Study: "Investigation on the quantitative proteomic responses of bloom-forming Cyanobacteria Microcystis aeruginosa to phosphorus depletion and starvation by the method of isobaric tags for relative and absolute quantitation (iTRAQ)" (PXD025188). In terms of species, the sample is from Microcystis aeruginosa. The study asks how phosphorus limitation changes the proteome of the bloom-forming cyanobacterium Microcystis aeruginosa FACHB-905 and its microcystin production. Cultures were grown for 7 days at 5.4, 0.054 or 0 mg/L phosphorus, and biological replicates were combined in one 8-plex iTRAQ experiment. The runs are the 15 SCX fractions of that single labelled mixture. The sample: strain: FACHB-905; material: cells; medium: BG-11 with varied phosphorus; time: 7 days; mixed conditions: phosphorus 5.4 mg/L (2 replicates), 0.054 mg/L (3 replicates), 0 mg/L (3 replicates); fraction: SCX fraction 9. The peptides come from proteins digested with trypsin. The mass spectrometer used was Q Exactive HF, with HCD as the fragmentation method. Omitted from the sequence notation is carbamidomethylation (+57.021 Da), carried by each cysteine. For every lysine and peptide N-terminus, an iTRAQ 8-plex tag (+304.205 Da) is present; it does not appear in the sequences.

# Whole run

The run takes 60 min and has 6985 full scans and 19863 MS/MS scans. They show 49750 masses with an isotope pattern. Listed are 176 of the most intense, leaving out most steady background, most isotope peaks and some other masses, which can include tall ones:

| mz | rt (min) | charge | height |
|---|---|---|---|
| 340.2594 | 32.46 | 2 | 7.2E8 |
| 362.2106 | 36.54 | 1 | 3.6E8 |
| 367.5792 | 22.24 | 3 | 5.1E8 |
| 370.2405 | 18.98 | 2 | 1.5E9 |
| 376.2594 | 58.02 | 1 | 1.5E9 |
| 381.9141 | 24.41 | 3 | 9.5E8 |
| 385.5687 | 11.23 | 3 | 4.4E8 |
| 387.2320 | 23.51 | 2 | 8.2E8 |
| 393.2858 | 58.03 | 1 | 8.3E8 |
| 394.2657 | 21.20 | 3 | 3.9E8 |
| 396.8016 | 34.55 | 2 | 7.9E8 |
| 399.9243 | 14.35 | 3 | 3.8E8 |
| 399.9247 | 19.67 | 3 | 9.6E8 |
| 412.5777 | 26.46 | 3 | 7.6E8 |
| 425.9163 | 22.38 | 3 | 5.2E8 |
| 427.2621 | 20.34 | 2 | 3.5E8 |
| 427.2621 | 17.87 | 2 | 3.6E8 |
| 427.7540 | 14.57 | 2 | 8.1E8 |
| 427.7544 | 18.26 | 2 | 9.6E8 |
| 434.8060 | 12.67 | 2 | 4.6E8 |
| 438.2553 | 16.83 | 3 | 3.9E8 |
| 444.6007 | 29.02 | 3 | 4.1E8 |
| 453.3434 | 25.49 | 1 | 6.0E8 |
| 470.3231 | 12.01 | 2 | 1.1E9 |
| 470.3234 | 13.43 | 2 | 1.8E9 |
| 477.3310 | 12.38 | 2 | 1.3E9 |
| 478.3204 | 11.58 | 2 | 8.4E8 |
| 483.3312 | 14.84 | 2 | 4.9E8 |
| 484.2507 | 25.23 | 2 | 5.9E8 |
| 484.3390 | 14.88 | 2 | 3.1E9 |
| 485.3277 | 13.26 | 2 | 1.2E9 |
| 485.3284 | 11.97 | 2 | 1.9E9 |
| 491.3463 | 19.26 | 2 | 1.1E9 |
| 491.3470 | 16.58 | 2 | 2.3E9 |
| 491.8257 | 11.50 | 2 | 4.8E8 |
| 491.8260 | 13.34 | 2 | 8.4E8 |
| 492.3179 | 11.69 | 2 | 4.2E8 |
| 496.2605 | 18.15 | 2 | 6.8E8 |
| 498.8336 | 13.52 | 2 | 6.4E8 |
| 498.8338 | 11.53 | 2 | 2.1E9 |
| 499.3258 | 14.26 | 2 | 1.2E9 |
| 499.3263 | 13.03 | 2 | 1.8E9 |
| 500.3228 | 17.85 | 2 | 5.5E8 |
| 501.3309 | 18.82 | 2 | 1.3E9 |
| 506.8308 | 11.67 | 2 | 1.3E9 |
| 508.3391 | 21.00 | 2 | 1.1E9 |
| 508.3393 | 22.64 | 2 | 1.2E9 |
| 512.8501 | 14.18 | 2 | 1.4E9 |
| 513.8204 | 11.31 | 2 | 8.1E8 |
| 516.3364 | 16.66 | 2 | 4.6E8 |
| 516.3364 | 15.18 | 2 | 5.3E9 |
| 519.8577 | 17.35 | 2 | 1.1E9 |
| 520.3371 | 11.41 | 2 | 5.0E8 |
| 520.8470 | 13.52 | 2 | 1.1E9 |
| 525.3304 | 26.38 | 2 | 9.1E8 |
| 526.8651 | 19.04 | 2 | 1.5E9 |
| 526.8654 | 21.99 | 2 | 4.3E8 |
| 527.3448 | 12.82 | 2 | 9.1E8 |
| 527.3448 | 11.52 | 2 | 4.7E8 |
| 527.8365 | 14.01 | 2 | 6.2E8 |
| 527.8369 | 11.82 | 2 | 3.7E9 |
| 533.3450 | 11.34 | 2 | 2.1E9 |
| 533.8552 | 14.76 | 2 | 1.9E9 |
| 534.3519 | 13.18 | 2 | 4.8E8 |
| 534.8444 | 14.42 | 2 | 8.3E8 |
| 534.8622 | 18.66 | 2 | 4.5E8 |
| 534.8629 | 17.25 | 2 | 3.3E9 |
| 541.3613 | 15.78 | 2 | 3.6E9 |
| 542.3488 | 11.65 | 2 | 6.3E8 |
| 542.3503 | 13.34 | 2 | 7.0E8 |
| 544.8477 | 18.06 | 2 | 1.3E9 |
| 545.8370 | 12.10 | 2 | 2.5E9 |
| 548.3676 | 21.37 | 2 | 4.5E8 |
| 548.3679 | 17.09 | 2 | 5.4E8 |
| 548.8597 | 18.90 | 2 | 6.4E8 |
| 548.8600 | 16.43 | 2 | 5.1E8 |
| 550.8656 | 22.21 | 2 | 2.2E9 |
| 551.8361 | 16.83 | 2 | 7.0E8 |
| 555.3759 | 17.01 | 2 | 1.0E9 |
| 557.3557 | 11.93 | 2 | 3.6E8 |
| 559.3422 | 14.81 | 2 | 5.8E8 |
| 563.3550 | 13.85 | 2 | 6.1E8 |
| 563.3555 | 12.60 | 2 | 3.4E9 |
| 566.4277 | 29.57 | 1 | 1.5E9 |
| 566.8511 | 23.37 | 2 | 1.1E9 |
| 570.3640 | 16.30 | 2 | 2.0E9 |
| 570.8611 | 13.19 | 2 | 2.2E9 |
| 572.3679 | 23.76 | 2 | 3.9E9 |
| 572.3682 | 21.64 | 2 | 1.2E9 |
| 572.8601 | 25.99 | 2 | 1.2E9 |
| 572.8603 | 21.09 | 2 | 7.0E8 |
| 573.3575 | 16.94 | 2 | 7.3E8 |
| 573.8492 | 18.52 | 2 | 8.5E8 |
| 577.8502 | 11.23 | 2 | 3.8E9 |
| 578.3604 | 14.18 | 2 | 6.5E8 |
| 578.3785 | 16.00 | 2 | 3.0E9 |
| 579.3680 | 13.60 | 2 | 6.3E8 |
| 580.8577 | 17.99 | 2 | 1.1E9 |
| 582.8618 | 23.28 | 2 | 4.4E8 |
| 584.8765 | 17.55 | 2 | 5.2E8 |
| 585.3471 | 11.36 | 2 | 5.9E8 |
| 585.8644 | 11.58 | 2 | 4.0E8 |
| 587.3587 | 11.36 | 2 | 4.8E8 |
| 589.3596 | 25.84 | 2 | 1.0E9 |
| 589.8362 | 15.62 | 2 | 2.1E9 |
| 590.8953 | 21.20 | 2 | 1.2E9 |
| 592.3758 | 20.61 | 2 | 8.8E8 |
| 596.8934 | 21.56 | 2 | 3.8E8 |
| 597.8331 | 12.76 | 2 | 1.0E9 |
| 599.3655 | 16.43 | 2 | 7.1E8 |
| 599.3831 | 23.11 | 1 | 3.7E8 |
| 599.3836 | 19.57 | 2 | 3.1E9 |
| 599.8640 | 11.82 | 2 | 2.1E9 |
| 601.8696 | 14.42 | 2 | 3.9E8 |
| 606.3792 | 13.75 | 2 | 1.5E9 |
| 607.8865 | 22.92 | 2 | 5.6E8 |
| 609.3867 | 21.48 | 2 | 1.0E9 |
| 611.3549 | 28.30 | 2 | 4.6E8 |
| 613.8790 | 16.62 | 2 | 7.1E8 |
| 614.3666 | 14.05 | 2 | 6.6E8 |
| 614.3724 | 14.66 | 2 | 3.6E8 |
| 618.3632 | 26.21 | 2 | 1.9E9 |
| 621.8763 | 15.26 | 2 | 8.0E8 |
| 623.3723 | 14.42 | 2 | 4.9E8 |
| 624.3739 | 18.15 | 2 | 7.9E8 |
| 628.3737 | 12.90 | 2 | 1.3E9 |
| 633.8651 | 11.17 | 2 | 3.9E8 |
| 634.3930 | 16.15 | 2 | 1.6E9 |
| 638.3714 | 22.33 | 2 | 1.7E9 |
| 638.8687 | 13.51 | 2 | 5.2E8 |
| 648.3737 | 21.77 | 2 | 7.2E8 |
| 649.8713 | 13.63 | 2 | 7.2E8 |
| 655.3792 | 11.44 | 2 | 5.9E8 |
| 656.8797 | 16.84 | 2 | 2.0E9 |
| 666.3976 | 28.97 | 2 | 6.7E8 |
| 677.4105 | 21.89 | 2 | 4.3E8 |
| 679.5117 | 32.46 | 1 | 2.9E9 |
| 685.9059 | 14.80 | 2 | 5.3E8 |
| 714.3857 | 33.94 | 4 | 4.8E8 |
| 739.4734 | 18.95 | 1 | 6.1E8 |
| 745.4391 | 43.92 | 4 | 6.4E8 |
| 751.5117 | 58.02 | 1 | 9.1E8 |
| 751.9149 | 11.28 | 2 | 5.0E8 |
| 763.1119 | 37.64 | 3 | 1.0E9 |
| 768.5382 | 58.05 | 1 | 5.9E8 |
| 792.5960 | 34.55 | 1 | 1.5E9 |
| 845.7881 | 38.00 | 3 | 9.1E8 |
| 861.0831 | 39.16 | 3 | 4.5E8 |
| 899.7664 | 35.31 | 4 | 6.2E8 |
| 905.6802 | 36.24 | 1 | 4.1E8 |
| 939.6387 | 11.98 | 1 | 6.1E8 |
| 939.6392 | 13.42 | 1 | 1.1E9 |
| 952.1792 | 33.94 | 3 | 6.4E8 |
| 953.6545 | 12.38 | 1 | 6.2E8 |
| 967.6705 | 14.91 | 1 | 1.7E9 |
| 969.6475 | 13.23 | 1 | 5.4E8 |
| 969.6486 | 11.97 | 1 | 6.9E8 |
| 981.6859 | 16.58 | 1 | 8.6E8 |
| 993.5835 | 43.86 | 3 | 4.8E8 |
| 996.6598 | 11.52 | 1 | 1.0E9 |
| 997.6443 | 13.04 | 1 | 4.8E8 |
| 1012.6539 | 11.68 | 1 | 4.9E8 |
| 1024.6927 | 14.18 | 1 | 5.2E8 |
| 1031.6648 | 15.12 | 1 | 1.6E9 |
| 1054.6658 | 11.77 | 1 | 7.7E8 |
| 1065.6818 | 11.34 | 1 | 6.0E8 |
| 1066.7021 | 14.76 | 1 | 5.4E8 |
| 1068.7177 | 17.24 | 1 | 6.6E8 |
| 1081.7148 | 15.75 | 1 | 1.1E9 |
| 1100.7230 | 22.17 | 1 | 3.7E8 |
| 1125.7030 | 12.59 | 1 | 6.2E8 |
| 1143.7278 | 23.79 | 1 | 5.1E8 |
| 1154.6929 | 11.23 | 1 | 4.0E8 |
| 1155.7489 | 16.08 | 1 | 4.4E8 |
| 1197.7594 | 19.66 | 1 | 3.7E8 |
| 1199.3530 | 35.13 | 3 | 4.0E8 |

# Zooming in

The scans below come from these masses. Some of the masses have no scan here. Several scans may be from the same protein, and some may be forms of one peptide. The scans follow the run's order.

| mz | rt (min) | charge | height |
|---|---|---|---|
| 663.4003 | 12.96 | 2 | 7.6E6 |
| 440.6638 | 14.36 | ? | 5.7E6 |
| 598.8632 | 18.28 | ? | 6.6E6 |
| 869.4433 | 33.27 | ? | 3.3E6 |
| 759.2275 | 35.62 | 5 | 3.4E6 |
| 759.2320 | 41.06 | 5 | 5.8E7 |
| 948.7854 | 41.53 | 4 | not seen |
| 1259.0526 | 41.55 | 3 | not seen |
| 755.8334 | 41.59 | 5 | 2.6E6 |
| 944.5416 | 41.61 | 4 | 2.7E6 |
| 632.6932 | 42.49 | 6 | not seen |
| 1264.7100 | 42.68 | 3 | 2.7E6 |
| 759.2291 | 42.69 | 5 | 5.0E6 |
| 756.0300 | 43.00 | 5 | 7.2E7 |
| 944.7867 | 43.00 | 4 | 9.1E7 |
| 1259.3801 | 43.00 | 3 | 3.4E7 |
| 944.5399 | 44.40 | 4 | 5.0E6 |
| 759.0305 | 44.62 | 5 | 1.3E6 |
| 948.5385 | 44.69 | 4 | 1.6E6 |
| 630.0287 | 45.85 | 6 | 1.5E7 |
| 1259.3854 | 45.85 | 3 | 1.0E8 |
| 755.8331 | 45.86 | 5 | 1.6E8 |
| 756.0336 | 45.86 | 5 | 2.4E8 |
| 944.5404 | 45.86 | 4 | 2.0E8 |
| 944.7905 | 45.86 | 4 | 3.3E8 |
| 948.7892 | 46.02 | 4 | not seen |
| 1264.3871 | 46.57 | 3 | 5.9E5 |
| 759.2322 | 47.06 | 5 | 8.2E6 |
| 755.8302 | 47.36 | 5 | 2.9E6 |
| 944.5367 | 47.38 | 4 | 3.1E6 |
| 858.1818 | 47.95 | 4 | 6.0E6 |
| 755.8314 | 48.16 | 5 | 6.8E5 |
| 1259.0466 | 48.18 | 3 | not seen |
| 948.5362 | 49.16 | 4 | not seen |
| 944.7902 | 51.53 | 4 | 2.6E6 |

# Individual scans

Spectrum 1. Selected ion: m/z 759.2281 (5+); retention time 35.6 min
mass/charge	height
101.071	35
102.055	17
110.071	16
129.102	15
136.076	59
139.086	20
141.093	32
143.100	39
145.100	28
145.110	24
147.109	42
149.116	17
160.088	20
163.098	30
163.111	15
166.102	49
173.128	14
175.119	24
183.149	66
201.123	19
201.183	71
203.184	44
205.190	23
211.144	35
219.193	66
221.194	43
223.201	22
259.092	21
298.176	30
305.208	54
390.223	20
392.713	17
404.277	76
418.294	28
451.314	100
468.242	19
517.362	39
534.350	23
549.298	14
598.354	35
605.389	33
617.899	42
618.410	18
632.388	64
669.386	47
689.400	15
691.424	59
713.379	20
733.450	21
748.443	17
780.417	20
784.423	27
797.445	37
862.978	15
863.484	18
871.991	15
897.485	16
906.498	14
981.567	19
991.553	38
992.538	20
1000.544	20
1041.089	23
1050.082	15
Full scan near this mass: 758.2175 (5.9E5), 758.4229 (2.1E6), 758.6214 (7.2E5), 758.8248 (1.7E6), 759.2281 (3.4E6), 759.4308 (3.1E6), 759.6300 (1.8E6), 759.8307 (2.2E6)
Identified fragments: 101.071 is Q immonium, 102.055 is E immonium, 136.076 is Y immonium, 298.176 is internal-PIS, 305.208 is tag ion, 404.277 is b1+, 451.314 is y1+, 517.362 is b2+, 534.350 is y2-CH4SO+, 598.354 is y2+, 605.389 is y3-CH4SO+, 617.899 is b6++, 632.388 is b3+, 669.386 is y3+, 689.400 is b4+, 733.450 is y4-CH4SO+, 780.417 is y4-NH3+, 797.445 is y4+, 862.978 is b10-H2O++, 863.484 is b10-NH3++, 871.991 is b10++, 906.498 is b11-H2O++, 981.567 is y6+, 991.553 is b13-H2O++, 1000.544 is b13++, 1041.089 is b14-H2O++, 1050.082 is b14++
Hits: {"VLN(+0.98)GLKETYN(+0.98)SLGVPISSTVQAIQAM(+15.99)K": "very likely"}

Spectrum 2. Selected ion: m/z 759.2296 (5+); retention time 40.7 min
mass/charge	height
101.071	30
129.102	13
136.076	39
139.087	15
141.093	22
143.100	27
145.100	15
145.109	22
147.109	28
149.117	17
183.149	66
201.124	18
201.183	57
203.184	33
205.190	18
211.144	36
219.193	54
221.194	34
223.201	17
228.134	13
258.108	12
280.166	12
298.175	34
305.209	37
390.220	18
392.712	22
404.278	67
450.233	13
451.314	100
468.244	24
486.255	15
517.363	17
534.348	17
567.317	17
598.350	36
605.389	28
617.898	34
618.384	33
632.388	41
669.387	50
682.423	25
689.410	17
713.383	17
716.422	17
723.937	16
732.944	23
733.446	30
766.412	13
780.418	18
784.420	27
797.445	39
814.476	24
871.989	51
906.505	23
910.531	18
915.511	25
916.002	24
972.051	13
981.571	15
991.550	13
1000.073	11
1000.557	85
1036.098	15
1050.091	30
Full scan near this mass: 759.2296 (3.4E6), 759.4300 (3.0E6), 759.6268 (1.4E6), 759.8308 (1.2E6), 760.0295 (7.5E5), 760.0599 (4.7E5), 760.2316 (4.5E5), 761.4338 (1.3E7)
The same precursor as scan 1, but 5 min later. The peaks in common include that scan's b10++, b13++, b14++, y1+, y2+, y3+, y4+ and y6+.
Identified fragments: 101.071 is Q immonium, 136.076 is Y immonium, 183.149 is internal-PI-CO, 201.124 is internal-SL, 211.144 is internal-PI, 228.134 is internal-VQ, 280.166 is internal-PIS-H2O, 298.175 is internal-PIS, 305.209 is tag ion, 404.278 is b1+, 451.314 is y1+, 486.255 is internal-PISST, 517.363 is b2+, 598.350 is y2+, 605.389 is y3-CH4SO+, 617.898 is b6++, 632.388 is b3+, 669.387 is y3+, 682.423 is b7++, 689.410 is b4+, 723.937 is b8-H2O++, 732.944 is b8++, 733.446 is y4-CH4SO+, 780.418 is y4-NH3+, 797.445 is y4+, 814.476 is b9++, 871.989 is b10++, 906.505 is b11-H2O++, 910.531 is y5+, 915.511 is b11++, 972.051 is b12++, 981.571 is y6+, 991.550 is b13-H2O++, 1000.557 is b13++, 1050.091 is b14++
Hits: {"VLN(+0.98)GLKETYN(+0.98)SLGVPISSTVQAIQAM(+15.99)K": "near certain"}

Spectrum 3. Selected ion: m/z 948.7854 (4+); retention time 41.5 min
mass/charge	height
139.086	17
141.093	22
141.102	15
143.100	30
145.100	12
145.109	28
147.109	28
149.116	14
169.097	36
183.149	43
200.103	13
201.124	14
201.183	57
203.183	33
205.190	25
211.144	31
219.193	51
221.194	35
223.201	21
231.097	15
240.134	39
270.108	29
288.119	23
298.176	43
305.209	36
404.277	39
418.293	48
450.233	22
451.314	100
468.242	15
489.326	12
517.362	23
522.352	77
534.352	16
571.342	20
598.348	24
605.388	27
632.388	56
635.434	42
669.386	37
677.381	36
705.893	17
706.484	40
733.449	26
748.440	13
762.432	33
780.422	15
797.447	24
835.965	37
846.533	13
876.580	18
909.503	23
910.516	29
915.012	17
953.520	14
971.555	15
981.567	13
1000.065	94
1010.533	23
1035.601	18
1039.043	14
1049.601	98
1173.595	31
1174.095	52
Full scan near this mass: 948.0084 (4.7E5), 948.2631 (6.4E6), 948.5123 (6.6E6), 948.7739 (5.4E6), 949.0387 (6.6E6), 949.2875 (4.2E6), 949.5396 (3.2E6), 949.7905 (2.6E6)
Identified fragments: 298.176 is internal-PIS, 305.209 is tag ion, 404.277 is b1+, 451.314 is y1+, 517.362 is b2+, 534.352 is y2-CH4SO+, 598.348 is y2+, 605.388 is y3-CH4SO+, 632.388 is b3+, 669.386 is y3+, 733.449 is y4-CH4SO+, 780.422 is y4-NH3+, 797.447 is y4+, 846.533 is y5-CH4SO+, 910.516 is y5+, 915.012 is b11++, 971.555 is b12++, 981.567 is y6+, 1000.065 is b13++, 1049.601 is b14++
Hits: {"VLN(+0.98)GLKETYNSLGVPISSTVQAIQAM(+15.99)K picked at isotope +1": "likely", "VLN(+0.98)GLKETYNSLGVPISSTVQ(+0.98)AIQAM(+15.99)K": "long shot"}

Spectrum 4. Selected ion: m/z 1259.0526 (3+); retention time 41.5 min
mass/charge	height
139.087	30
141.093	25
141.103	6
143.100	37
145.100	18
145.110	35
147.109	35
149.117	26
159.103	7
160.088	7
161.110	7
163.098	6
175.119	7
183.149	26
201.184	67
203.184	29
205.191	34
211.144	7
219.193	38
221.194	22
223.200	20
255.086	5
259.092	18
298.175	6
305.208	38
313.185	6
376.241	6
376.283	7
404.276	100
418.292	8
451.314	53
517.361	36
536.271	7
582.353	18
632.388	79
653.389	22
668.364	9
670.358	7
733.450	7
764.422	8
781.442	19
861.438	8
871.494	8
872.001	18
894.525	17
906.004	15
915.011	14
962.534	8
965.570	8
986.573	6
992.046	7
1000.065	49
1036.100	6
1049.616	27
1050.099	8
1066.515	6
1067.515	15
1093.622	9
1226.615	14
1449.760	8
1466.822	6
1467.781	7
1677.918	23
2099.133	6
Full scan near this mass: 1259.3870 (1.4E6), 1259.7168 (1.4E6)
Relative to scan 1, the neutral mass is about 16.97 Da lighter. Shared peaks include scan 1's b1+, b2+, b3+ and y1+.
Identified fragments: 183.149 is internal-PI-CO, 211.144 is internal-PI, 298.175 is internal-PIS, 305.208 is tag ion, 313.185 is internal-QAI, 376.283 is a1+, 404.276 is b1+, 451.314 is y1+, 517.361 is b2+, 582.353 is y2+, 632.388 is b3+, 653.389 is y3+, 764.422 is y4-NH3+, 781.442 is y4+, 871.494 is b10++, 894.525 is y5+, 906.004 is b11-H2O++, 915.011 is b11++, 962.534 is b12-H2O++, 965.570 is y6+, 1000.065 is b13++, 1093.622 is y7+, 1467.781 is y11+, 1677.918 is y13+
Hits: {"VLN(+0.98)GLKETYNSLGVPISSTVQAIQAMK": "near certain"}

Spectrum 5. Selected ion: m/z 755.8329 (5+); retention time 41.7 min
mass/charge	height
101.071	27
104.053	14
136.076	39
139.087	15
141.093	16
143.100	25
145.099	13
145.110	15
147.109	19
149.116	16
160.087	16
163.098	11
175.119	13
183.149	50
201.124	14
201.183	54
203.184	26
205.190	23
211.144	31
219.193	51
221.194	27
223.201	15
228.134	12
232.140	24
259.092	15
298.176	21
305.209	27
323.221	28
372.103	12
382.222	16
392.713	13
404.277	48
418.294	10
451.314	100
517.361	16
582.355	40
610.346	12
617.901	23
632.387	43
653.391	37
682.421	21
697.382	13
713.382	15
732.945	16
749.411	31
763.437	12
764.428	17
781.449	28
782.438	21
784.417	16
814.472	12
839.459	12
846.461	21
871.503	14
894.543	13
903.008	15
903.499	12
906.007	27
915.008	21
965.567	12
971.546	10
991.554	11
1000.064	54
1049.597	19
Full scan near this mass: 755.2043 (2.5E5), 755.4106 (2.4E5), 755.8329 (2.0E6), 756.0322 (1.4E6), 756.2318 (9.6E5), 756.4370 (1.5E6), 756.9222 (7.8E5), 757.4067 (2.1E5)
The same neutral mass as scan 4, in a different charge state and at about the same time. The peaks in common include scan 4's b11++, b13++, y1+, y2+, y3+, y4+, y5+ and y6+.
Identified fragments: 101.071 is Q immonium, 104.053 is M immonium, 136.076 is Y immonium, 183.149 is internal-PI-CO, 201.124 is internal-SL, 211.144 is internal-PI, 228.134 is internal-VQ, 298.176 is internal-PIS, 305.209 is tag ion, 404.277 is b1+, 451.314 is y1+, 517.361 is b2+, 582.355 is y2+, 617.901 is b6++, 632.387 is b3+, 653.391 is y3+, 682.421 is b7++, 732.945 is b8++, 763.437 is y4-H2O+, 764.428 is y4-NH3+, 781.449 is y4+, 782.438 is y12-NH3++, 814.472 is b9++, 871.503 is b10++, 894.543 is y5+, 906.007 is b11-H2O++, 915.008 is b11++, 965.567 is y6+, 971.546 is b12++, 991.554 is b13-NH3++, 1000.064 is b13++, 1049.597 is b14++
Hits: {"VLN(+0.98)GLKETYNSLGVPISSTVQAIQAMK": "near certain"}

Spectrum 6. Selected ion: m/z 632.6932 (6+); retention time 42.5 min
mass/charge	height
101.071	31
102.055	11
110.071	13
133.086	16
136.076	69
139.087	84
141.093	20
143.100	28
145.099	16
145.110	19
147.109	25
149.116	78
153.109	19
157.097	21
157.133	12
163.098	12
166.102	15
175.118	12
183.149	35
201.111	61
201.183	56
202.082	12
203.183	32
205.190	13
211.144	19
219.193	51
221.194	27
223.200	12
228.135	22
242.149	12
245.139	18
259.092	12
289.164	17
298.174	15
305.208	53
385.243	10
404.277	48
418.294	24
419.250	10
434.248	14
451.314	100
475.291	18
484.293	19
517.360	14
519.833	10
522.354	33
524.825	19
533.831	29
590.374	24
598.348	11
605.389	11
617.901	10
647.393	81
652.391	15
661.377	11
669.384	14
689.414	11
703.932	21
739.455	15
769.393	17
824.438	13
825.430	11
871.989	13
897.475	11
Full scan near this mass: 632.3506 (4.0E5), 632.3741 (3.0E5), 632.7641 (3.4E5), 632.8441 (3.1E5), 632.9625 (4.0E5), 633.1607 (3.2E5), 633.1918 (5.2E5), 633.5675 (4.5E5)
Compared with scan 1, the neutral mass is about 0.99 Da lighter. Shared peaks include scan 1's b1+, b2+, b4+, b6++, y1+, y2+ and y3+.
Identified fragments: 101.071 is Q immonium, 102.055 is E immonium, 136.076 is Y immonium, 305.208 is tag ion, 404.277 is b1+, 451.314 is y1+, 517.360 is b2+, 598.348 is y2+, 605.389 is y3-CH4SO+, 617.901 is b6++, 669.384 is y3+, 689.414 is b4+
Hits: {"VLN(+0.98)GLKETYNSLGVPISSTVQAIQAM(+15.99)K": "likely"}

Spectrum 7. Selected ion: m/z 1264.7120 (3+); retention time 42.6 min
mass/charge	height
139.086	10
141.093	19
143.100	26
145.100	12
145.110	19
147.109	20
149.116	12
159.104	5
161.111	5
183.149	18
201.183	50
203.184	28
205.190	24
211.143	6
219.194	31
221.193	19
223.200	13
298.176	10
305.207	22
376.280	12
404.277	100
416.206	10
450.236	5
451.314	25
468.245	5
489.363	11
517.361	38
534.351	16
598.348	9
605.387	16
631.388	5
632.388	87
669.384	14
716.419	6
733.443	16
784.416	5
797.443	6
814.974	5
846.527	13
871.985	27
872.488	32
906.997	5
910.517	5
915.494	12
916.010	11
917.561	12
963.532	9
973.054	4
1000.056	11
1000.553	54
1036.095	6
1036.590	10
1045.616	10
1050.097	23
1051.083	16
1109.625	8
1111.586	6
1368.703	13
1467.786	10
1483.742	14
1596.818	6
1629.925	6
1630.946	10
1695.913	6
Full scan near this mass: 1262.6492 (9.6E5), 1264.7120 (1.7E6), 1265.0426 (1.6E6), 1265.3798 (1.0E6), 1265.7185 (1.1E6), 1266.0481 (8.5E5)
Same neutral mass as scan 2, at another charge, but 2 min later. The peaks in common include scan 2's b11++, b13++, b14++, y1+, y2+, y3+, y4+ and y5+.
Identified fragments: 183.149 is internal-PI-CO, 211.143 is internal-PI, 298.176 is internal-PIS, 305.207 is tag ion, 376.280 is a1+, 404.277 is b1+, 451.314 is y1+, 489.363 is a2+, 517.361 is b2+, 534.351 is y2-CH4SO+, 598.348 is y2+, 605.387 is y3-CH4SO+, 632.388 is b3+, 669.384 is y3+, 733.443 is y4-CH4SO+, 797.443 is y4+, 846.527 is y5-CH4SO+, 871.985 is b10++, 872.488 is b10++ M+1, 910.517 is y5+, 915.494 is b11++, 917.561 is y6-CH4SO+, 963.532 is b12-NH3++, 973.054 is y16-H2O++, 1000.553 is b13++, 1045.616 is y7-CH4SO+, 1050.097 is b14++, 1109.625 is y7+, 1629.925 is y13-CH4SO+
Hits: {"VLN(+0.98)GLKETYN(+0.98)SLGVPISSTVQAIQAM(+15.99)K": "near certain"}

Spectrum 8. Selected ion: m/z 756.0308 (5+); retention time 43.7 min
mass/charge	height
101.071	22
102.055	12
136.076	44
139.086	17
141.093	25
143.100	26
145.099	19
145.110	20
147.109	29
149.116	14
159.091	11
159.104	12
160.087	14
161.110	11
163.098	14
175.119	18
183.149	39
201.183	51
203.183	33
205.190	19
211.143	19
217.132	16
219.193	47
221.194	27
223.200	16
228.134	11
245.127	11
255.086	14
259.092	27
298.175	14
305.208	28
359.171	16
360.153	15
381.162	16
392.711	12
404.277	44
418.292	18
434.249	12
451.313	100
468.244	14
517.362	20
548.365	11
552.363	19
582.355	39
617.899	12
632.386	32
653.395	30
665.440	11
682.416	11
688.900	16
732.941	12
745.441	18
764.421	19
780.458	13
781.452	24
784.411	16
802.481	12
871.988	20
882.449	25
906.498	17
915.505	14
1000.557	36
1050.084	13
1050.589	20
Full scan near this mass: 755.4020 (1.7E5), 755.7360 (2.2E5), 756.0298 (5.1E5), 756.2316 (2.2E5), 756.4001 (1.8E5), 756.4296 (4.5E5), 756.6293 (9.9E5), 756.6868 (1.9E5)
Relative to scan 4, this peptide measures about 0.98 Da heavier. Recurring here: that scan's b1+, b2+, b3+, y1+, y2+, y3+ and y4+. Shifted by that mass, divided by the ion's charge: scan 4's b10++ to 871.988, b11++ to 915.505, b13++ to 1000.557.
Identified fragments: 101.071 is Q immonium, 102.055 is E immonium, 136.076 is Y immonium, 298.175 is internal-PIS, 305.208 is tag ion, 404.277 is b1+, 451.313 is y1+, 517.362 is b2+, 582.355 is y2+, 617.899 is b6++, 632.386 is b3+, 653.395 is y3+, 682.416 is b7++, 732.941 is b8++, 764.421 is y4-NH3+, 781.452 is y4+, 802.481 is b5+, 871.988 is b10++, 906.498 is b11-H2O++, 915.505 is b11++, 1000.557 is b13++, 1050.084 is b14++, 1050.589 is b14++ M+1
Hits: {"VLN(+0.98)GLKETYN(+0.98)SLGVPISSTVQAIQAMK": "near certain"}

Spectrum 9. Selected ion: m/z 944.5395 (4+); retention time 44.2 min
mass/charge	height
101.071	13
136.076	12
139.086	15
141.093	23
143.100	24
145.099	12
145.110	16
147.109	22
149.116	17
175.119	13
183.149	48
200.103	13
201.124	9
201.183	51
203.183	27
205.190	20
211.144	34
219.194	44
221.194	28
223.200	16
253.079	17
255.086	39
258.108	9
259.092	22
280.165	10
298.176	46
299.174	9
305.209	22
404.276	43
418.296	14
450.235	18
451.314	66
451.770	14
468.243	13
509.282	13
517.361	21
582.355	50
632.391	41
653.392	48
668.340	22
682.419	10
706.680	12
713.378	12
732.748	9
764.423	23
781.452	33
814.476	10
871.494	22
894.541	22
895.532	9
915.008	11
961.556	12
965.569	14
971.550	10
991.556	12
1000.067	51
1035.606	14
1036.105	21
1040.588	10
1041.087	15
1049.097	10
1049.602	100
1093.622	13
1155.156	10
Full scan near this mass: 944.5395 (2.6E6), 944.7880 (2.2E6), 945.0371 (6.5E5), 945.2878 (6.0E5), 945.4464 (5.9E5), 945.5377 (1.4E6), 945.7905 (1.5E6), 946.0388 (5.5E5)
Same neutral mass as scan 5, at another charge, but 3 min later. Recurring here: scan 5's b13++, b14++, y1+, y2+, y3+, y4+, y5+ and y6+.
Identified fragments: 101.071 is Q immonium, 136.076 is Y immonium, 183.149 is internal-PI-CO, 200.103 is internal-QA, 201.124 is internal-SL, 211.144 is internal-PI, 280.165 is internal-PIS-H2O, 298.176 is internal-PIS, 305.209 is tag ion, 404.276 is b1+, 451.314 is y1+, 517.361 is b2+, 582.355 is y2+, 632.391 is b3+, 653.392 is y3+, 682.419 is b7++, 764.423 is y4-NH3+, 781.452 is y4+, 814.476 is b9++, 871.494 is b10++, 894.541 is y5+, 915.008 is b11++, 965.569 is y6+, 971.550 is b12++, 991.556 is b13-NH3++, 1000.067 is b13++, 1040.588 is b14-H2O++, 1041.087 is b14-NH3++, 1049.602 is b14++, 1093.622 is y7+
Hits: {"VLN(+0.98)GLKETYNSLGVPISSTVQAIQAMK": "near certain"}

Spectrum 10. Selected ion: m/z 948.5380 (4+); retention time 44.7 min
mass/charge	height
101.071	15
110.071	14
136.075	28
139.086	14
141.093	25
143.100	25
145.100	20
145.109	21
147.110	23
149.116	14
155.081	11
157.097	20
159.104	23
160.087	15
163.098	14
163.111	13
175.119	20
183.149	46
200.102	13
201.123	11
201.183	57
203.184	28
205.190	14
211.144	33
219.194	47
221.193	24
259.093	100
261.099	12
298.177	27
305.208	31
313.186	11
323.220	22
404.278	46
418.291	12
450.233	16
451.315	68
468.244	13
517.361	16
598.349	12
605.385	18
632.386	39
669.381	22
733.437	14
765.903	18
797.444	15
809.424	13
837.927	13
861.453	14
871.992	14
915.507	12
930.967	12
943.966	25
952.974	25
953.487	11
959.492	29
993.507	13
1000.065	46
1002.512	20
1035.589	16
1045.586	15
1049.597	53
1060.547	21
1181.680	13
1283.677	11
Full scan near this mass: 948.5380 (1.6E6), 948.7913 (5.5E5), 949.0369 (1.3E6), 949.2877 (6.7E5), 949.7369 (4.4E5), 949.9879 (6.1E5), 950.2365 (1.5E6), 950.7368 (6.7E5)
Against scan 1, this peptide measures about 0.98 Da lighter. Shared peaks include that scan's b1+, b2+, b3+, y1+, y2+, y3+ and y4+. Moved by the same mass, divided by the ion's charge: scan 1's b13++ to 1000.065, b14++ to 1049.597.
Identified fragments: 101.071 is Q immonium, 136.075 is Y immonium, 305.208 is tag ion, 313.186 is internal-QAI, 404.278 is b1+, 451.315 is y1+, 517.361 is b2+, 598.349 is y2+, 605.385 is y3-CH4SO+, 632.386 is b3+, 669.381 is y3+, 797.444 is y4+, 1000.065 is b13++, 1049.597 is b14++
Hits: {"VLN(+0.98)GLKETYNSLGVPISSTVQAIQAM(+15.99)K": "very likely"}

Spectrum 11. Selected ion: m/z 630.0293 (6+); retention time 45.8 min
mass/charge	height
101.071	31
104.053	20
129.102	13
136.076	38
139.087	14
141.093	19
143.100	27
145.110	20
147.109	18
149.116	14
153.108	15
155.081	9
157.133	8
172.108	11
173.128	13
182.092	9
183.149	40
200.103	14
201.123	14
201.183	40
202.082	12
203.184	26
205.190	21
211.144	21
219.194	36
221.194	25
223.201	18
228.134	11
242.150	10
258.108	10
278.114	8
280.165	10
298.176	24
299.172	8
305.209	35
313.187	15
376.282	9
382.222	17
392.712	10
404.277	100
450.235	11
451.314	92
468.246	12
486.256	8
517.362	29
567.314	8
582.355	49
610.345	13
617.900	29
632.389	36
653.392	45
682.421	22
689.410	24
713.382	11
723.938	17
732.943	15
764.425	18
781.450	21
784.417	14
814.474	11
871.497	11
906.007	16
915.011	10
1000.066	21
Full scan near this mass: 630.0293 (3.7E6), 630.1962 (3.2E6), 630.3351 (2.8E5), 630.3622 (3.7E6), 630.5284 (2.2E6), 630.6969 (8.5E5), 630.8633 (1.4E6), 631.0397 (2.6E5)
The same neutral mass as scan 9, at another charge, but 2 min later. Shared peaks include that scan's b9++, b10++, b11++, b13++, y1+, y2+, y3+ and y4+.
Identified fragments: 101.071 is Q immonium, 104.053 is M immonium, 136.076 is Y immonium, 172.108 is internal-QA-CO, 173.128 is internal-SL-CO, 183.149 is internal-PI-CO, 200.103 is internal-QA, 201.123 is internal-SL, 202.082 is internal-NS, 211.144 is internal-PI, 228.134 is internal-VQ, 242.150 is internal-IQ, 278.114 is internal-YN, 280.165 is internal-PIS-H2O, 298.176 is internal-PIS, 299.172 is internal-VQA, 305.209 is tag ion, 313.187 is internal-QAI, 376.282 is a1+, 404.277 is b1+, 451.314 is y1+, 486.256 is internal-PISST, 517.362 is b2+, 582.355 is y2+, 617.900 is b6++, 632.389 is b3+, 653.392 is y3+, 682.421 is b7++, 689.410 is b4+, 723.938 is b8-H2O++, 732.943 is b8++, 764.425 is y4-NH3+, 781.450 is y4+, 814.474 is b9++, 871.497 is b10++, 906.007 is b11-H2O++, 915.011 is b11++, 1000.066 is b13++
Hits: {"VLN(+0.98)GLKETYNSLGVPISSTVQAIQAMK": "near certain"}

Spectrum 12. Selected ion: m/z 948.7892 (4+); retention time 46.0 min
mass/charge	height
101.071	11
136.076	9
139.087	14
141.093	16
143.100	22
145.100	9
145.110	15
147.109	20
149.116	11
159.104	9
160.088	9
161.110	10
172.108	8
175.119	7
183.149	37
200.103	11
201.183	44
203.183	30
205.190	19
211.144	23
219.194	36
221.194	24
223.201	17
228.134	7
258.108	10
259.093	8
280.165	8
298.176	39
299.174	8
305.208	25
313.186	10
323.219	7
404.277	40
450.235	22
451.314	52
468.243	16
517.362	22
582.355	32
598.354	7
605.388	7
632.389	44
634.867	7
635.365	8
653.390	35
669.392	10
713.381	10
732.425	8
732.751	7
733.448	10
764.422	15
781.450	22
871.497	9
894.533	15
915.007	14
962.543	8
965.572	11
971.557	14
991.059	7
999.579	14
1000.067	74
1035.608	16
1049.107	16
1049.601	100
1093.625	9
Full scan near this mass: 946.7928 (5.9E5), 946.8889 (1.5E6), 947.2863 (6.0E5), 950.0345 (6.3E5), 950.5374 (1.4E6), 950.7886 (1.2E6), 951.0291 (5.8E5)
The same neutral mass as scan 7, at another charge, but 3 min later. A modification may sit on another residue here, which would move the fragments between the two sites. Shared peaks include scan 7's b1+, b2+, b3+ and y1+.
Identified fragments: 101.071 is Q immonium, 136.076 is Y immonium, 172.108 is internal-QA-CO, 200.103 is internal-QA, 313.186 is internal-AIQ, 404.277 is b1+, 451.314 is y1+, 517.362 is b2+, 582.355 is y2+, 632.389 is b3+, 653.390 is y3+, 764.422 is y4-NH3+, 781.450 is y4+, 871.497 is b10++, 894.533 is y5+, 915.007 is b11++, 962.543 is b12-H2O++, 965.572 is y6+, 971.557 is b12++, 991.059 is b13-H2O++, 1000.067 is b13++, 1049.601 is b14++
Hits: {"VLN(+0.98)GLKETYNSLGVP(+15.99)ISSTVQ(+0.98)AIQAMK": "very likely"}

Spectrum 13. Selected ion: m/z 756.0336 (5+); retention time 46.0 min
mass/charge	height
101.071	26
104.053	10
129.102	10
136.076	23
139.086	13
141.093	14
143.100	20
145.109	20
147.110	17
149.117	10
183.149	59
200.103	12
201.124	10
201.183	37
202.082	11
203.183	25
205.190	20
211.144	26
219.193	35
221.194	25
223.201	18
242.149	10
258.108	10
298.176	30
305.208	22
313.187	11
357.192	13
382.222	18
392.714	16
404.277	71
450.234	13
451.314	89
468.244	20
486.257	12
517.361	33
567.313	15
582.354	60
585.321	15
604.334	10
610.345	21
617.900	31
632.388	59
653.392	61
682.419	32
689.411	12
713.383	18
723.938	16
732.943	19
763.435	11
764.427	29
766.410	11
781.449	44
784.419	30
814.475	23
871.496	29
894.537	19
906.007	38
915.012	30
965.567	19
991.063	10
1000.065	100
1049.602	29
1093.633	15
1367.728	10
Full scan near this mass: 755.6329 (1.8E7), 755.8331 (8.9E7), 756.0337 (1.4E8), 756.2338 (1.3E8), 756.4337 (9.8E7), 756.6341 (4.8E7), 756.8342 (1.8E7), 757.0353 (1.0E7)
Identified fragments: 101.071 is Q immonium, 104.053 is M immonium, 136.076 is Y immonium, 183.149 is internal-PI-CO, 200.103 is internal-QA, 201.124 is internal-SL, 202.082 is internal-NS, 211.144 is internal-PI, 242.149 is internal-IQ, 298.176 is internal-PIS, 313.187 is internal-QAI, 404.277 is b1+, 451.314 is y1+, 486.257 is internal-PISST, 517.361 is b2+, 582.354 is y2+, 585.321 is internal-PISSTV, 617.900 is b6++, 632.388 is b3+, 653.392 is y3+, 682.419 is b7++, 689.411 is b4+, 723.938 is b8-H2O++, 732.943 is b8++, 763.435 is y4-H2O+, 764.427 is y4-NH3+, 781.449 is y4+, 814.475 is b9++, 871.496 is b10++, 894.537 is y5+, 906.007 is b11-H2O++, 915.012 is b11++, 965.567 is y6+, 991.063 is b13-H2O++, 1000.065 is b13++, 1049.602 is b14++, 1093.633 is y7+
Hits: {"VLN(+0.98)GLKETYNSLGVPISSTVQAIQAMK picked at isotope +1": "very likely"}

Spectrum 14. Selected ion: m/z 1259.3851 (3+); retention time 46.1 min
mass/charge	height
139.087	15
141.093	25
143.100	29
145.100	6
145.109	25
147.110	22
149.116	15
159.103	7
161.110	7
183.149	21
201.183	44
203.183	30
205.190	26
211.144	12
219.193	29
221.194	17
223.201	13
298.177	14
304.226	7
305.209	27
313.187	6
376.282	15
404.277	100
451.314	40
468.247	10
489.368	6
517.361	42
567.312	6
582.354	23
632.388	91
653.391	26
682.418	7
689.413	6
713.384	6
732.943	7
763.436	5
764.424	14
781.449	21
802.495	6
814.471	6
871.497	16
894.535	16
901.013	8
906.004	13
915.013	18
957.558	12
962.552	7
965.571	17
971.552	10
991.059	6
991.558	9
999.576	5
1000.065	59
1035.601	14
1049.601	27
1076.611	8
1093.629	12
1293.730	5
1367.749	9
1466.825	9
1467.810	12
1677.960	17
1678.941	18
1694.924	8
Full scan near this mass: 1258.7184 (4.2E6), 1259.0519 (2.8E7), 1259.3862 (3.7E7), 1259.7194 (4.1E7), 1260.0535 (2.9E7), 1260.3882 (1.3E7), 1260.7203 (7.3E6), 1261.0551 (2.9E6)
Identified fragments: 183.149 is internal-PI-CO, 211.144 is internal-PI, 298.177 is internal-PIS, 305.209 is tag ion, 313.187 is internal-QAI, 376.282 is a1+, 404.277 is b1+, 451.314 is y1+, 489.368 is a2+, 517.361 is b2+, 582.354 is y2+, 632.388 is b3+, 653.391 is y3+, 682.418 is b7++, 689.413 is b4+, 732.943 is b8++, 763.436 is y4-H2O+, 764.424 is y4-NH3+, 781.449 is y4+, 802.495 is b5+, 814.471 is b9++, 871.497 is b10++, 894.535 is y5+, 906.004 is b11-H2O++, 915.013 is b11++, 962.552 is b12-H2O++, 965.571 is y6+, 971.552 is b12++, 991.059 is b13-H2O++, 991.558 is b13-NH3++, 1000.065 is b13++, 1049.601 is b14++, 1076.611 is y7-NH3+, 1093.629 is y7+, 1293.730 is y9+, 1467.810 is y11+, 1677.960 is y13+
Hits: {"VLN(+0.98)GLKETYNSLGVPISSTVQAIQAMK picked at isotope +1": "very likely"}

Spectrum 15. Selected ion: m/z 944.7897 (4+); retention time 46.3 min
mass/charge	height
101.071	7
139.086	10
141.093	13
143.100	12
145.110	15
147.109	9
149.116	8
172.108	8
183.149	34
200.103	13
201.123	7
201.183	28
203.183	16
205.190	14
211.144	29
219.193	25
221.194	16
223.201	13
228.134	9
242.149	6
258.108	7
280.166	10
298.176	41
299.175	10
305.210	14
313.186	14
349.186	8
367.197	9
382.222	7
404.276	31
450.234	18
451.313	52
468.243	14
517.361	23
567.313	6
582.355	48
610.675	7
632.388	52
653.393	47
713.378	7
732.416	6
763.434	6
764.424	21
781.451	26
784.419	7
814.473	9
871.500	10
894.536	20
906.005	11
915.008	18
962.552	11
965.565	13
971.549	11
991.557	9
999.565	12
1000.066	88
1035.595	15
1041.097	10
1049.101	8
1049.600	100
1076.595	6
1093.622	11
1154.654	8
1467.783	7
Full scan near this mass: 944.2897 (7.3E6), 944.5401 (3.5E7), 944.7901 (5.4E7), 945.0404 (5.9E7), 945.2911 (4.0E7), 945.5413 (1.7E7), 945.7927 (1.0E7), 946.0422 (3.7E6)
Identified fragments: 101.071 is Q immonium, 172.108 is internal-QA-CO, 183.149 is internal-PI-CO, 200.103 is internal-QA, 201.123 is internal-SL, 211.144 is internal-PI, 228.134 is internal-VQ, 242.149 is internal-IQ, 280.166 is internal-PIS-H2O, 298.176 is internal-PIS, 305.210 is tag ion, 313.186 is internal-QAI, 404.276 is b1+, 451.313 is y1+, 517.361 is b2+, 582.355 is y2+, 632.388 is b3+, 653.393 is y3+, 763.434 is y4-H2O+, 764.424 is y4-NH3+, 781.451 is y4+, 814.473 is b9++, 871.500 is b10++, 894.536 is y5+, 906.005 is b11-H2O++, 915.008 is b11++, 962.552 is b12-H2O++, 965.565 is y6+, 971.549 is b12++, 991.557 is b13-NH3++, 1000.066 is b13++, 1041.097 is b14-NH3++, 1049.600 is b14++, 1076.595 is y7-NH3+, 1093.622 is y7+, 1154.654 is b16++, 1467.783 is y11+
Hits: {"VLN(+0.98)GLKETYNSLGVPISSTVQAIQAMK picked at isotope +1": "very likely"}

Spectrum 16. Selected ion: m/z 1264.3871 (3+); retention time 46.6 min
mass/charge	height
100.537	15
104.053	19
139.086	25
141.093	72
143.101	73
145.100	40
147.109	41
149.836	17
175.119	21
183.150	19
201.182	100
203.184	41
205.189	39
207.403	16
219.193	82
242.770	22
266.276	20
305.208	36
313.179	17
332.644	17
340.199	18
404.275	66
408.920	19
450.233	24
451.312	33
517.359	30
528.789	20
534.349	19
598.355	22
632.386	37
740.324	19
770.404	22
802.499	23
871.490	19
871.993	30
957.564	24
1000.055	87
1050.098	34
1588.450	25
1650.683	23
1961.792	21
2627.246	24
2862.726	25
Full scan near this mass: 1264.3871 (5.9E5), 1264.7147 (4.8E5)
Same neutral mass as scan 10, at another charge, but 2 min later. Shared peaks include that scan's b1+, b2+, b3+, b13++, y1+ and y2+.
Identified fragments: 104.053 is M immonium, 305.208 is tag ion, 404.275 is b1+, 451.312 is y1+, 517.359 is b2+, 534.349 is y2-CH4SO+, 598.355 is y2+, 632.386 is b3+, 802.499 is b5+, 871.490 is b10++, 871.993 is b10++ M+1, 1000.055 is b13++
Hits: {"VLN(+0.98)GLKETYNSLGVPISSTVQAIQAM(+15.99)K": "very likely"}

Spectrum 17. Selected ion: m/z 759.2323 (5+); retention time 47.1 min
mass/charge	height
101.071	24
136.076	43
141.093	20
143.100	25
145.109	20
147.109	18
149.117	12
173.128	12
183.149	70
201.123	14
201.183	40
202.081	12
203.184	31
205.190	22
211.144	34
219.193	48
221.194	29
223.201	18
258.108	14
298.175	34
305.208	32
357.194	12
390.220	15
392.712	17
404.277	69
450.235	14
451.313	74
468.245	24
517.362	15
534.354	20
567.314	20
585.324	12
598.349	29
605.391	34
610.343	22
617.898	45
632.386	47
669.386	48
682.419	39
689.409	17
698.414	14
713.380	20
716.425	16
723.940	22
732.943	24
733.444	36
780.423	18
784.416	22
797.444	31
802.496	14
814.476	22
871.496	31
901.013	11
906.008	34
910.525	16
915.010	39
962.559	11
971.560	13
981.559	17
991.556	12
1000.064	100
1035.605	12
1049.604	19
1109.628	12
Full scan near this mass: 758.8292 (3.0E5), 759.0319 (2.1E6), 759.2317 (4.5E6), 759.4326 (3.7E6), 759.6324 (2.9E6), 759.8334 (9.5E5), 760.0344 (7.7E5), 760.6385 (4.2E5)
Identified fragments: 101.071 is Q immonium, 136.076 is Y immonium, 173.128 is internal-SL-CO, 183.149 is internal-PI-CO, 201.123 is internal-SL, 202.081 is internal-NS, 211.144 is internal-PI, 298.175 is internal-PIS, 305.208 is tag ion, 404.277 is b1+, 451.313 is y1+, 517.362 is b2+, 534.354 is y2-CH4SO+, 585.324 is internal-PISSTV, 598.349 is y2+, 605.391 is y3-CH4SO+, 617.898 is b6++, 632.386 is b3+, 669.386 is y3+, 682.419 is b7++, 689.409 is b4+, 723.940 is b8-H2O++, 732.943 is b8++, 733.444 is y4-CH4SO+, 780.423 is y4-NH3+, 797.444 is y4+, 802.496 is b5+, 814.476 is b9++, 871.496 is b10++, 906.008 is b11-H2O++, 910.525 is y5+, 915.010 is b11++, 971.560 is b12++, 981.559 is y6+, 991.556 is b13-NH3++, 1000.064 is b13++, 1049.604 is b14++, 1109.628 is y7+
Hits: {"VLN(+0.98)GLKETYNSLGVPISSTVQAIQAM(+15.99)K picked at isotope +1": "very likely"}

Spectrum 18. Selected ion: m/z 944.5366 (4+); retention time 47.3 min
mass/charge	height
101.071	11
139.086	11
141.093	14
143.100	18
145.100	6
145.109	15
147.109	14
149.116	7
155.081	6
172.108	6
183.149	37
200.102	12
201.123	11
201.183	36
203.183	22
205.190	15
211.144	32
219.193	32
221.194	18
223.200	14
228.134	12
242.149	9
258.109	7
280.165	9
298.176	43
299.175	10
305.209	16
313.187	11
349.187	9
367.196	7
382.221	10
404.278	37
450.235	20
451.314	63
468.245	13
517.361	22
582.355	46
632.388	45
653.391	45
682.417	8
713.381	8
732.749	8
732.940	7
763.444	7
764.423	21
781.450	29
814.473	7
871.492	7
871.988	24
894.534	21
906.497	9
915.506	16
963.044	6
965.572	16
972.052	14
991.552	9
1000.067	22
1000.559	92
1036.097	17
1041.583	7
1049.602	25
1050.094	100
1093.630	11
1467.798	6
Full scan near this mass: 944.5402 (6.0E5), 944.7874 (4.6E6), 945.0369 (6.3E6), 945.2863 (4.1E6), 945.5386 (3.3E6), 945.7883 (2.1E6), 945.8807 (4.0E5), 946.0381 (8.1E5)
The same neutral mass as scan 5, in a different charge state, but 6 min later. Shared peaks include that scan's b13++, b14++, y1+, y2+, y3+, y4+, y5+ and y6+.
Identified fragments: 101.071 is Q immonium, 280.165 is internal-PIS-H2O, 298.176 is internal-PIS, 305.209 is tag ion, 313.187 is internal-QAI, 404.278 is b1+, 451.314 is y1+, 517.361 is b2+, 582.355 is y2+, 632.388 is b3+, 653.391 is y3+, 682.417 is b7++, 732.940 is b8++, 763.444 is y4-H2O+, 764.423 is y4-NH3+, 781.450 is y4+, 814.473 is b9++, 871.492 is b10++, 894.534 is y5+, 906.497 is b11-NH3++, 963.044 is b12-NH3++, 965.572 is y6+, 991.552 is b13-NH3++, 1000.067 is b13++, 1049.602 is b14++, 1093.630 is y7+, 1467.798 is y11+
Hits: {"VLN(+0.98)GLKETYNSLGVPISSTVQAIQAMK": "near certain"}

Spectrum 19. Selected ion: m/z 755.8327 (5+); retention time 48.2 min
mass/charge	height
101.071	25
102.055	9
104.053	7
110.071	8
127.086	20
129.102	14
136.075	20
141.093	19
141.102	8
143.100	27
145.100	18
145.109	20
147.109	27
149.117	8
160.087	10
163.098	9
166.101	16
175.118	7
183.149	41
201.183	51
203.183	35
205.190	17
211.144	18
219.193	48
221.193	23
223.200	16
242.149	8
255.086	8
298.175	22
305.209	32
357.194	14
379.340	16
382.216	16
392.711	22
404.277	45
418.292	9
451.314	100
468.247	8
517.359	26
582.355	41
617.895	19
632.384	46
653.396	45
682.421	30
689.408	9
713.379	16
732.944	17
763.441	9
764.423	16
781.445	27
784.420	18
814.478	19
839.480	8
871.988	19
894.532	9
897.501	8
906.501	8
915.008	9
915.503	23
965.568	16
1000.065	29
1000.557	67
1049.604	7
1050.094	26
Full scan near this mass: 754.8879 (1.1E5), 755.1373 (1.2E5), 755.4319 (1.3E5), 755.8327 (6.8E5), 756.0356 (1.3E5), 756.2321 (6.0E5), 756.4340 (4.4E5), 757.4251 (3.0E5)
The same precursor as scan 5, but 6 min later. The peaks in common include that scan's b13++, b14++, y1+, y2+, y3+, y4+, y5+ and y6+.
Identified fragments: 101.071 is Q immonium, 102.055 is E immonium, 104.053 is M immonium, 136.075 is Y immonium, 298.175 is internal-PIS, 305.209 is tag ion, 404.277 is b1+, 451.314 is y1+, 517.359 is b2+, 582.355 is y2+, 617.895 is b6++, 632.384 is b3+, 653.396 is y3+, 682.421 is b7++, 689.408 is b4+, 732.944 is b8++, 763.441 is y4-H2O+, 764.423 is y4-NH3+, 781.445 is y4+, 814.478 is b9++, 839.480 is y13++, 894.532 is y5+, 906.501 is b11-NH3++, 915.008 is b11++, 965.568 is y6+, 1000.065 is b13++, 1049.604 is b14++
Hits: {"VLN(+0.98)GLKETYNSLGVPISSTVQAIQAMK": "near certain"}

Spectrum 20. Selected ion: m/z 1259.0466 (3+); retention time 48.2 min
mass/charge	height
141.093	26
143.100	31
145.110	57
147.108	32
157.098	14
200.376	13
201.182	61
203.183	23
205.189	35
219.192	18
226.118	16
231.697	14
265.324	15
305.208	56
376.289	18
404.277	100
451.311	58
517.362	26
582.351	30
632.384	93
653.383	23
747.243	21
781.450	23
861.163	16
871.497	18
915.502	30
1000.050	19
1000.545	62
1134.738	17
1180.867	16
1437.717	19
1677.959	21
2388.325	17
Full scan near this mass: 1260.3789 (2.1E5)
Same neutral mass as scan 18, at another charge. The peaks in common include scan 18's b2+, b3+, b10++, b13++, y1+, y2+, y3+ and y4+.
Identified fragments: 305.208 is tag ion, 376.289 is a1+, 404.277 is b1+, 451.311 is y1+, 517.362 is b2+, 582.351 is y2+, 632.384 is b3+, 653.383 is y3+, 781.450 is y4+, 871.497 is b10++, 1000.050 is b13++, 1677.959 is y13+
Hits: {"VLN(+0.98)GLKETYNSLGVPISSTVQAIQAMK": "very likely"}

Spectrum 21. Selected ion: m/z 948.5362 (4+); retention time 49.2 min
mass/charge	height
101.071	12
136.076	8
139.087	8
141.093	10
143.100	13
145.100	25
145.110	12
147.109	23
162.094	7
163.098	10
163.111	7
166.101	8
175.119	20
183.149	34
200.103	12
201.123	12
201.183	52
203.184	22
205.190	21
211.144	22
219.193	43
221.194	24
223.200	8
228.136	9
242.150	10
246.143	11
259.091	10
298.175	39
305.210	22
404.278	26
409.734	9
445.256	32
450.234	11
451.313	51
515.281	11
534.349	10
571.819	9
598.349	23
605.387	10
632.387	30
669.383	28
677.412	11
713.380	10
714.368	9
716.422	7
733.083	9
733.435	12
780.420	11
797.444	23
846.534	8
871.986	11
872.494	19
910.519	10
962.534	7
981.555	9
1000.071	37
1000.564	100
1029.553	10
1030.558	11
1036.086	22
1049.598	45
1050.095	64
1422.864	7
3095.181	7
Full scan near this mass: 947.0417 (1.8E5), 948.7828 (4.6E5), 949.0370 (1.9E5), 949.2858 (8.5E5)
Same precursor as scan 10, but 4 min later. Shared peaks include scan 10's b1+, b3+, b13++, b14++, y1+, y2+, y3+ and y4+.
Identified fragments: 101.071 is Q immonium, 136.076 is Y immonium, 298.175 is internal-PIS, 305.210 is tag ion, 404.278 is b1+, 451.313 is y1+, 534.349 is y2-CH4SO+, 598.349 is y2+, 605.387 is y3-CH4SO+, 632.387 is b3+, 669.383 is y3+, 780.420 is y4-NH3+, 797.444 is y4+, 846.534 is y5-CH4SO+, 910.519 is y5+, 962.534 is b12-H2O++, 981.555 is y6+, 1000.071 is b13++, 1049.598 is b14++, 1050.095 is b14++ M+1
Hits: {"VLN(+0.98)GLKETYNSLGVPISSTVQAIQAM(+15.99)K": "very likely"}

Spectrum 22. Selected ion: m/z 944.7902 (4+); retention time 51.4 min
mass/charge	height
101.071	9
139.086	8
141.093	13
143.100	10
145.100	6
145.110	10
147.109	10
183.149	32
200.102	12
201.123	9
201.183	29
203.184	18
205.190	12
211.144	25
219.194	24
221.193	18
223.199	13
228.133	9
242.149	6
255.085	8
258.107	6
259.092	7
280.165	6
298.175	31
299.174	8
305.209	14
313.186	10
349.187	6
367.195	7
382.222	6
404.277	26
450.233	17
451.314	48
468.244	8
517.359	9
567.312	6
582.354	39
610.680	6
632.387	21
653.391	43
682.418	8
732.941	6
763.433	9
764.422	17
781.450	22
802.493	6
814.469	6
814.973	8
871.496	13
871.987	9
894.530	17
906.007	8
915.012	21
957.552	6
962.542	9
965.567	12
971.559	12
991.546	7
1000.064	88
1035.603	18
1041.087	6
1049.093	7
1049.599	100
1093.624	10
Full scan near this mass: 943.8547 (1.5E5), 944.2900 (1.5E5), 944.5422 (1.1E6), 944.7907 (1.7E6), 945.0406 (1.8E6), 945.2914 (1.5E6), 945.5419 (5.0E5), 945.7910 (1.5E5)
Identified fragments: 101.071 is Q immonium, 183.149 is internal-PI-CO, 200.102 is internal-QA, 201.123 is internal-SL, 211.144 is internal-PI, 228.133 is internal-VQ, 242.149 is internal-IQ, 280.165 is internal-PIS-H2O, 298.175 is internal-PIS, 305.209 is tag ion, 313.186 is internal-QAI, 404.277 is b1+, 451.314 is y1+, 517.359 is b2+, 582.354 is y2+, 632.387 is b3+, 653.391 is y3+, 682.418 is b7++, 732.941 is b8++, 763.433 is y4-H2O+, 764.422 is y4-NH3+, 781.450 is y4+, 802.493 is b5+, 814.469 is b9++, 814.973 is b9++ M+1, 871.496 is b10++, 894.530 is y5+, 906.007 is b11-H2O++, 915.012 is b11++, 962.542 is b12-H2O++, 965.567 is y6+, 971.559 is b12++, 991.546 is b13-NH3++, 1000.064 is b13++, 1041.087 is b14-NH3++, 1049.599 is b14++, 1093.624 is y7+
Hits: {"VLN(+0.98)GLKETYNSLGVPISSTVQAIQAMK picked at isotope +1": "very likely"}

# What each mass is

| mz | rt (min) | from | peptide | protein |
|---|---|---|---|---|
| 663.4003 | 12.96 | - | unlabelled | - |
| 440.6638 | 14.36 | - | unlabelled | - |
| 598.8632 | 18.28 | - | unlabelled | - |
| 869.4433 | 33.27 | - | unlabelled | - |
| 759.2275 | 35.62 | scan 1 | VLN(+0.98)GLKETYN(+0.98)SLGVPISSTVQAIQAM(+15.99)K | apcB |
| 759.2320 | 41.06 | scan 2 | VLN(+0.98)GLKETYN(+0.98)SLGVPISSTVQAIQAM(+15.99)K | apcB |
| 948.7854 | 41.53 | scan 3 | VLN(+0.98)GLKETYNSLGVPISSTVQAIQAM(+15.99)K picked at isotope +1 (uncertain) | apcB |
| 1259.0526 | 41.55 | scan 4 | VLN(+0.98)GLKETYNSLGVPISSTVQAIQAMK | apcB |
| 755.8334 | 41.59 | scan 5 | VLN(+0.98)GLKETYNSLGVPISSTVQAIQAMK | apcB |
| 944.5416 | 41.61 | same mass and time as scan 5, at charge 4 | VLN(+0.98)GLKETYNSLGVPISSTVQAIQAMK | apcB |
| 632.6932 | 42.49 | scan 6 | VLN(+0.98)GLKETYNSLGVPISSTVQAIQAM(+15.99)K (uncertain) | apcB, if the peptide is right |
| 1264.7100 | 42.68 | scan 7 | VLN(+0.98)GLKETYN(+0.98)SLGVPISSTVQAIQAM(+15.99)K | apcB |
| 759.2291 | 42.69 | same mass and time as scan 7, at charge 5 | VLN(+0.98)GLKETYN(+0.98)SLGVPISSTVQAIQAM(+15.99)K | apcB |
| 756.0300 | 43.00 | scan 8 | VLN(+0.98)GLKETYN(+0.98)SLGVPISSTVQAIQAMK | apcB |
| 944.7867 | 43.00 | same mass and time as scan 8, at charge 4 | VLN(+0.98)GLKETYN(+0.98)SLGVPISSTVQAIQAMK | apcB |
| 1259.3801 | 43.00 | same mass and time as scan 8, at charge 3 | VLN(+0.98)GLKETYN(+0.98)SLGVPISSTVQAIQAMK | apcB |
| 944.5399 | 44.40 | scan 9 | VLN(+0.98)GLKETYNSLGVPISSTVQAIQAMK | apcB |
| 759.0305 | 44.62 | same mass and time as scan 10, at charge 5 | VLN(+0.98)GLKETYNSLGVPISSTVQAIQAM(+15.99)K | apcB |
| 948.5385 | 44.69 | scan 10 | VLN(+0.98)GLKETYNSLGVPISSTVQAIQAM(+15.99)K | apcB |
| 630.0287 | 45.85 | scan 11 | VLN(+0.98)GLKETYNSLGVPISSTVQAIQAMK | apcB |
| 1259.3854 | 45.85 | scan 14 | VLN(+0.98)GLKETYNSLGVPISSTVQAIQAMK picked at isotope +1 | apcB |
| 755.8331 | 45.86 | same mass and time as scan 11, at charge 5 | VLN(+0.98)GLKETYNSLGVPISSTVQAIQAMK | apcB |
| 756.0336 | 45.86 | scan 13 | VLN(+0.98)GLKETYNSLGVPISSTVQAIQAMK picked at isotope +1 | apcB |
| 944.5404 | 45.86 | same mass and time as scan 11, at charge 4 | VLN(+0.98)GLKETYNSLGVPISSTVQAIQAMK | apcB |
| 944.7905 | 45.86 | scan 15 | VLN(+0.98)GLKETYNSLGVPISSTVQAIQAMK picked at isotope +1 | apcB |
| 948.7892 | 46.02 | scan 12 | VLN(+0.98)GLKETYNSLGVP(+15.99)ISSTVQ(+0.98)AIQAMK | apcB |
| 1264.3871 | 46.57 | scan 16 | VLN(+0.98)GLKETYNSLGVPISSTVQAIQAM(+15.99)K | apcB |
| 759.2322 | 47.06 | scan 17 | VLN(+0.98)GLKETYNSLGVPISSTVQAIQAM(+15.99)K picked at isotope +1 | apcB |
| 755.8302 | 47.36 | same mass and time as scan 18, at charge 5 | VLN(+0.98)GLKETYNSLGVPISSTVQAIQAMK | apcB |
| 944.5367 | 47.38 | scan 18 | VLN(+0.98)GLKETYNSLGVPISSTVQAIQAMK | apcB |
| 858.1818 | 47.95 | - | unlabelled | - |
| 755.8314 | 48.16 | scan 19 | VLN(+0.98)GLKETYNSLGVPISSTVQAIQAMK | apcB |
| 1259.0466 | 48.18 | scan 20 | VLN(+0.98)GLKETYNSLGVPISSTVQAIQAMK | apcB |
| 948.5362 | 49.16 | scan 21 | VLN(+0.98)GLKETYNSLGVPISSTVQAIQAM(+15.99)K | apcB |
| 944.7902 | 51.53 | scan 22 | VLN(+0.98)GLKETYNSLGVPISSTVQAIQAMK picked at isotope +1 | apcB |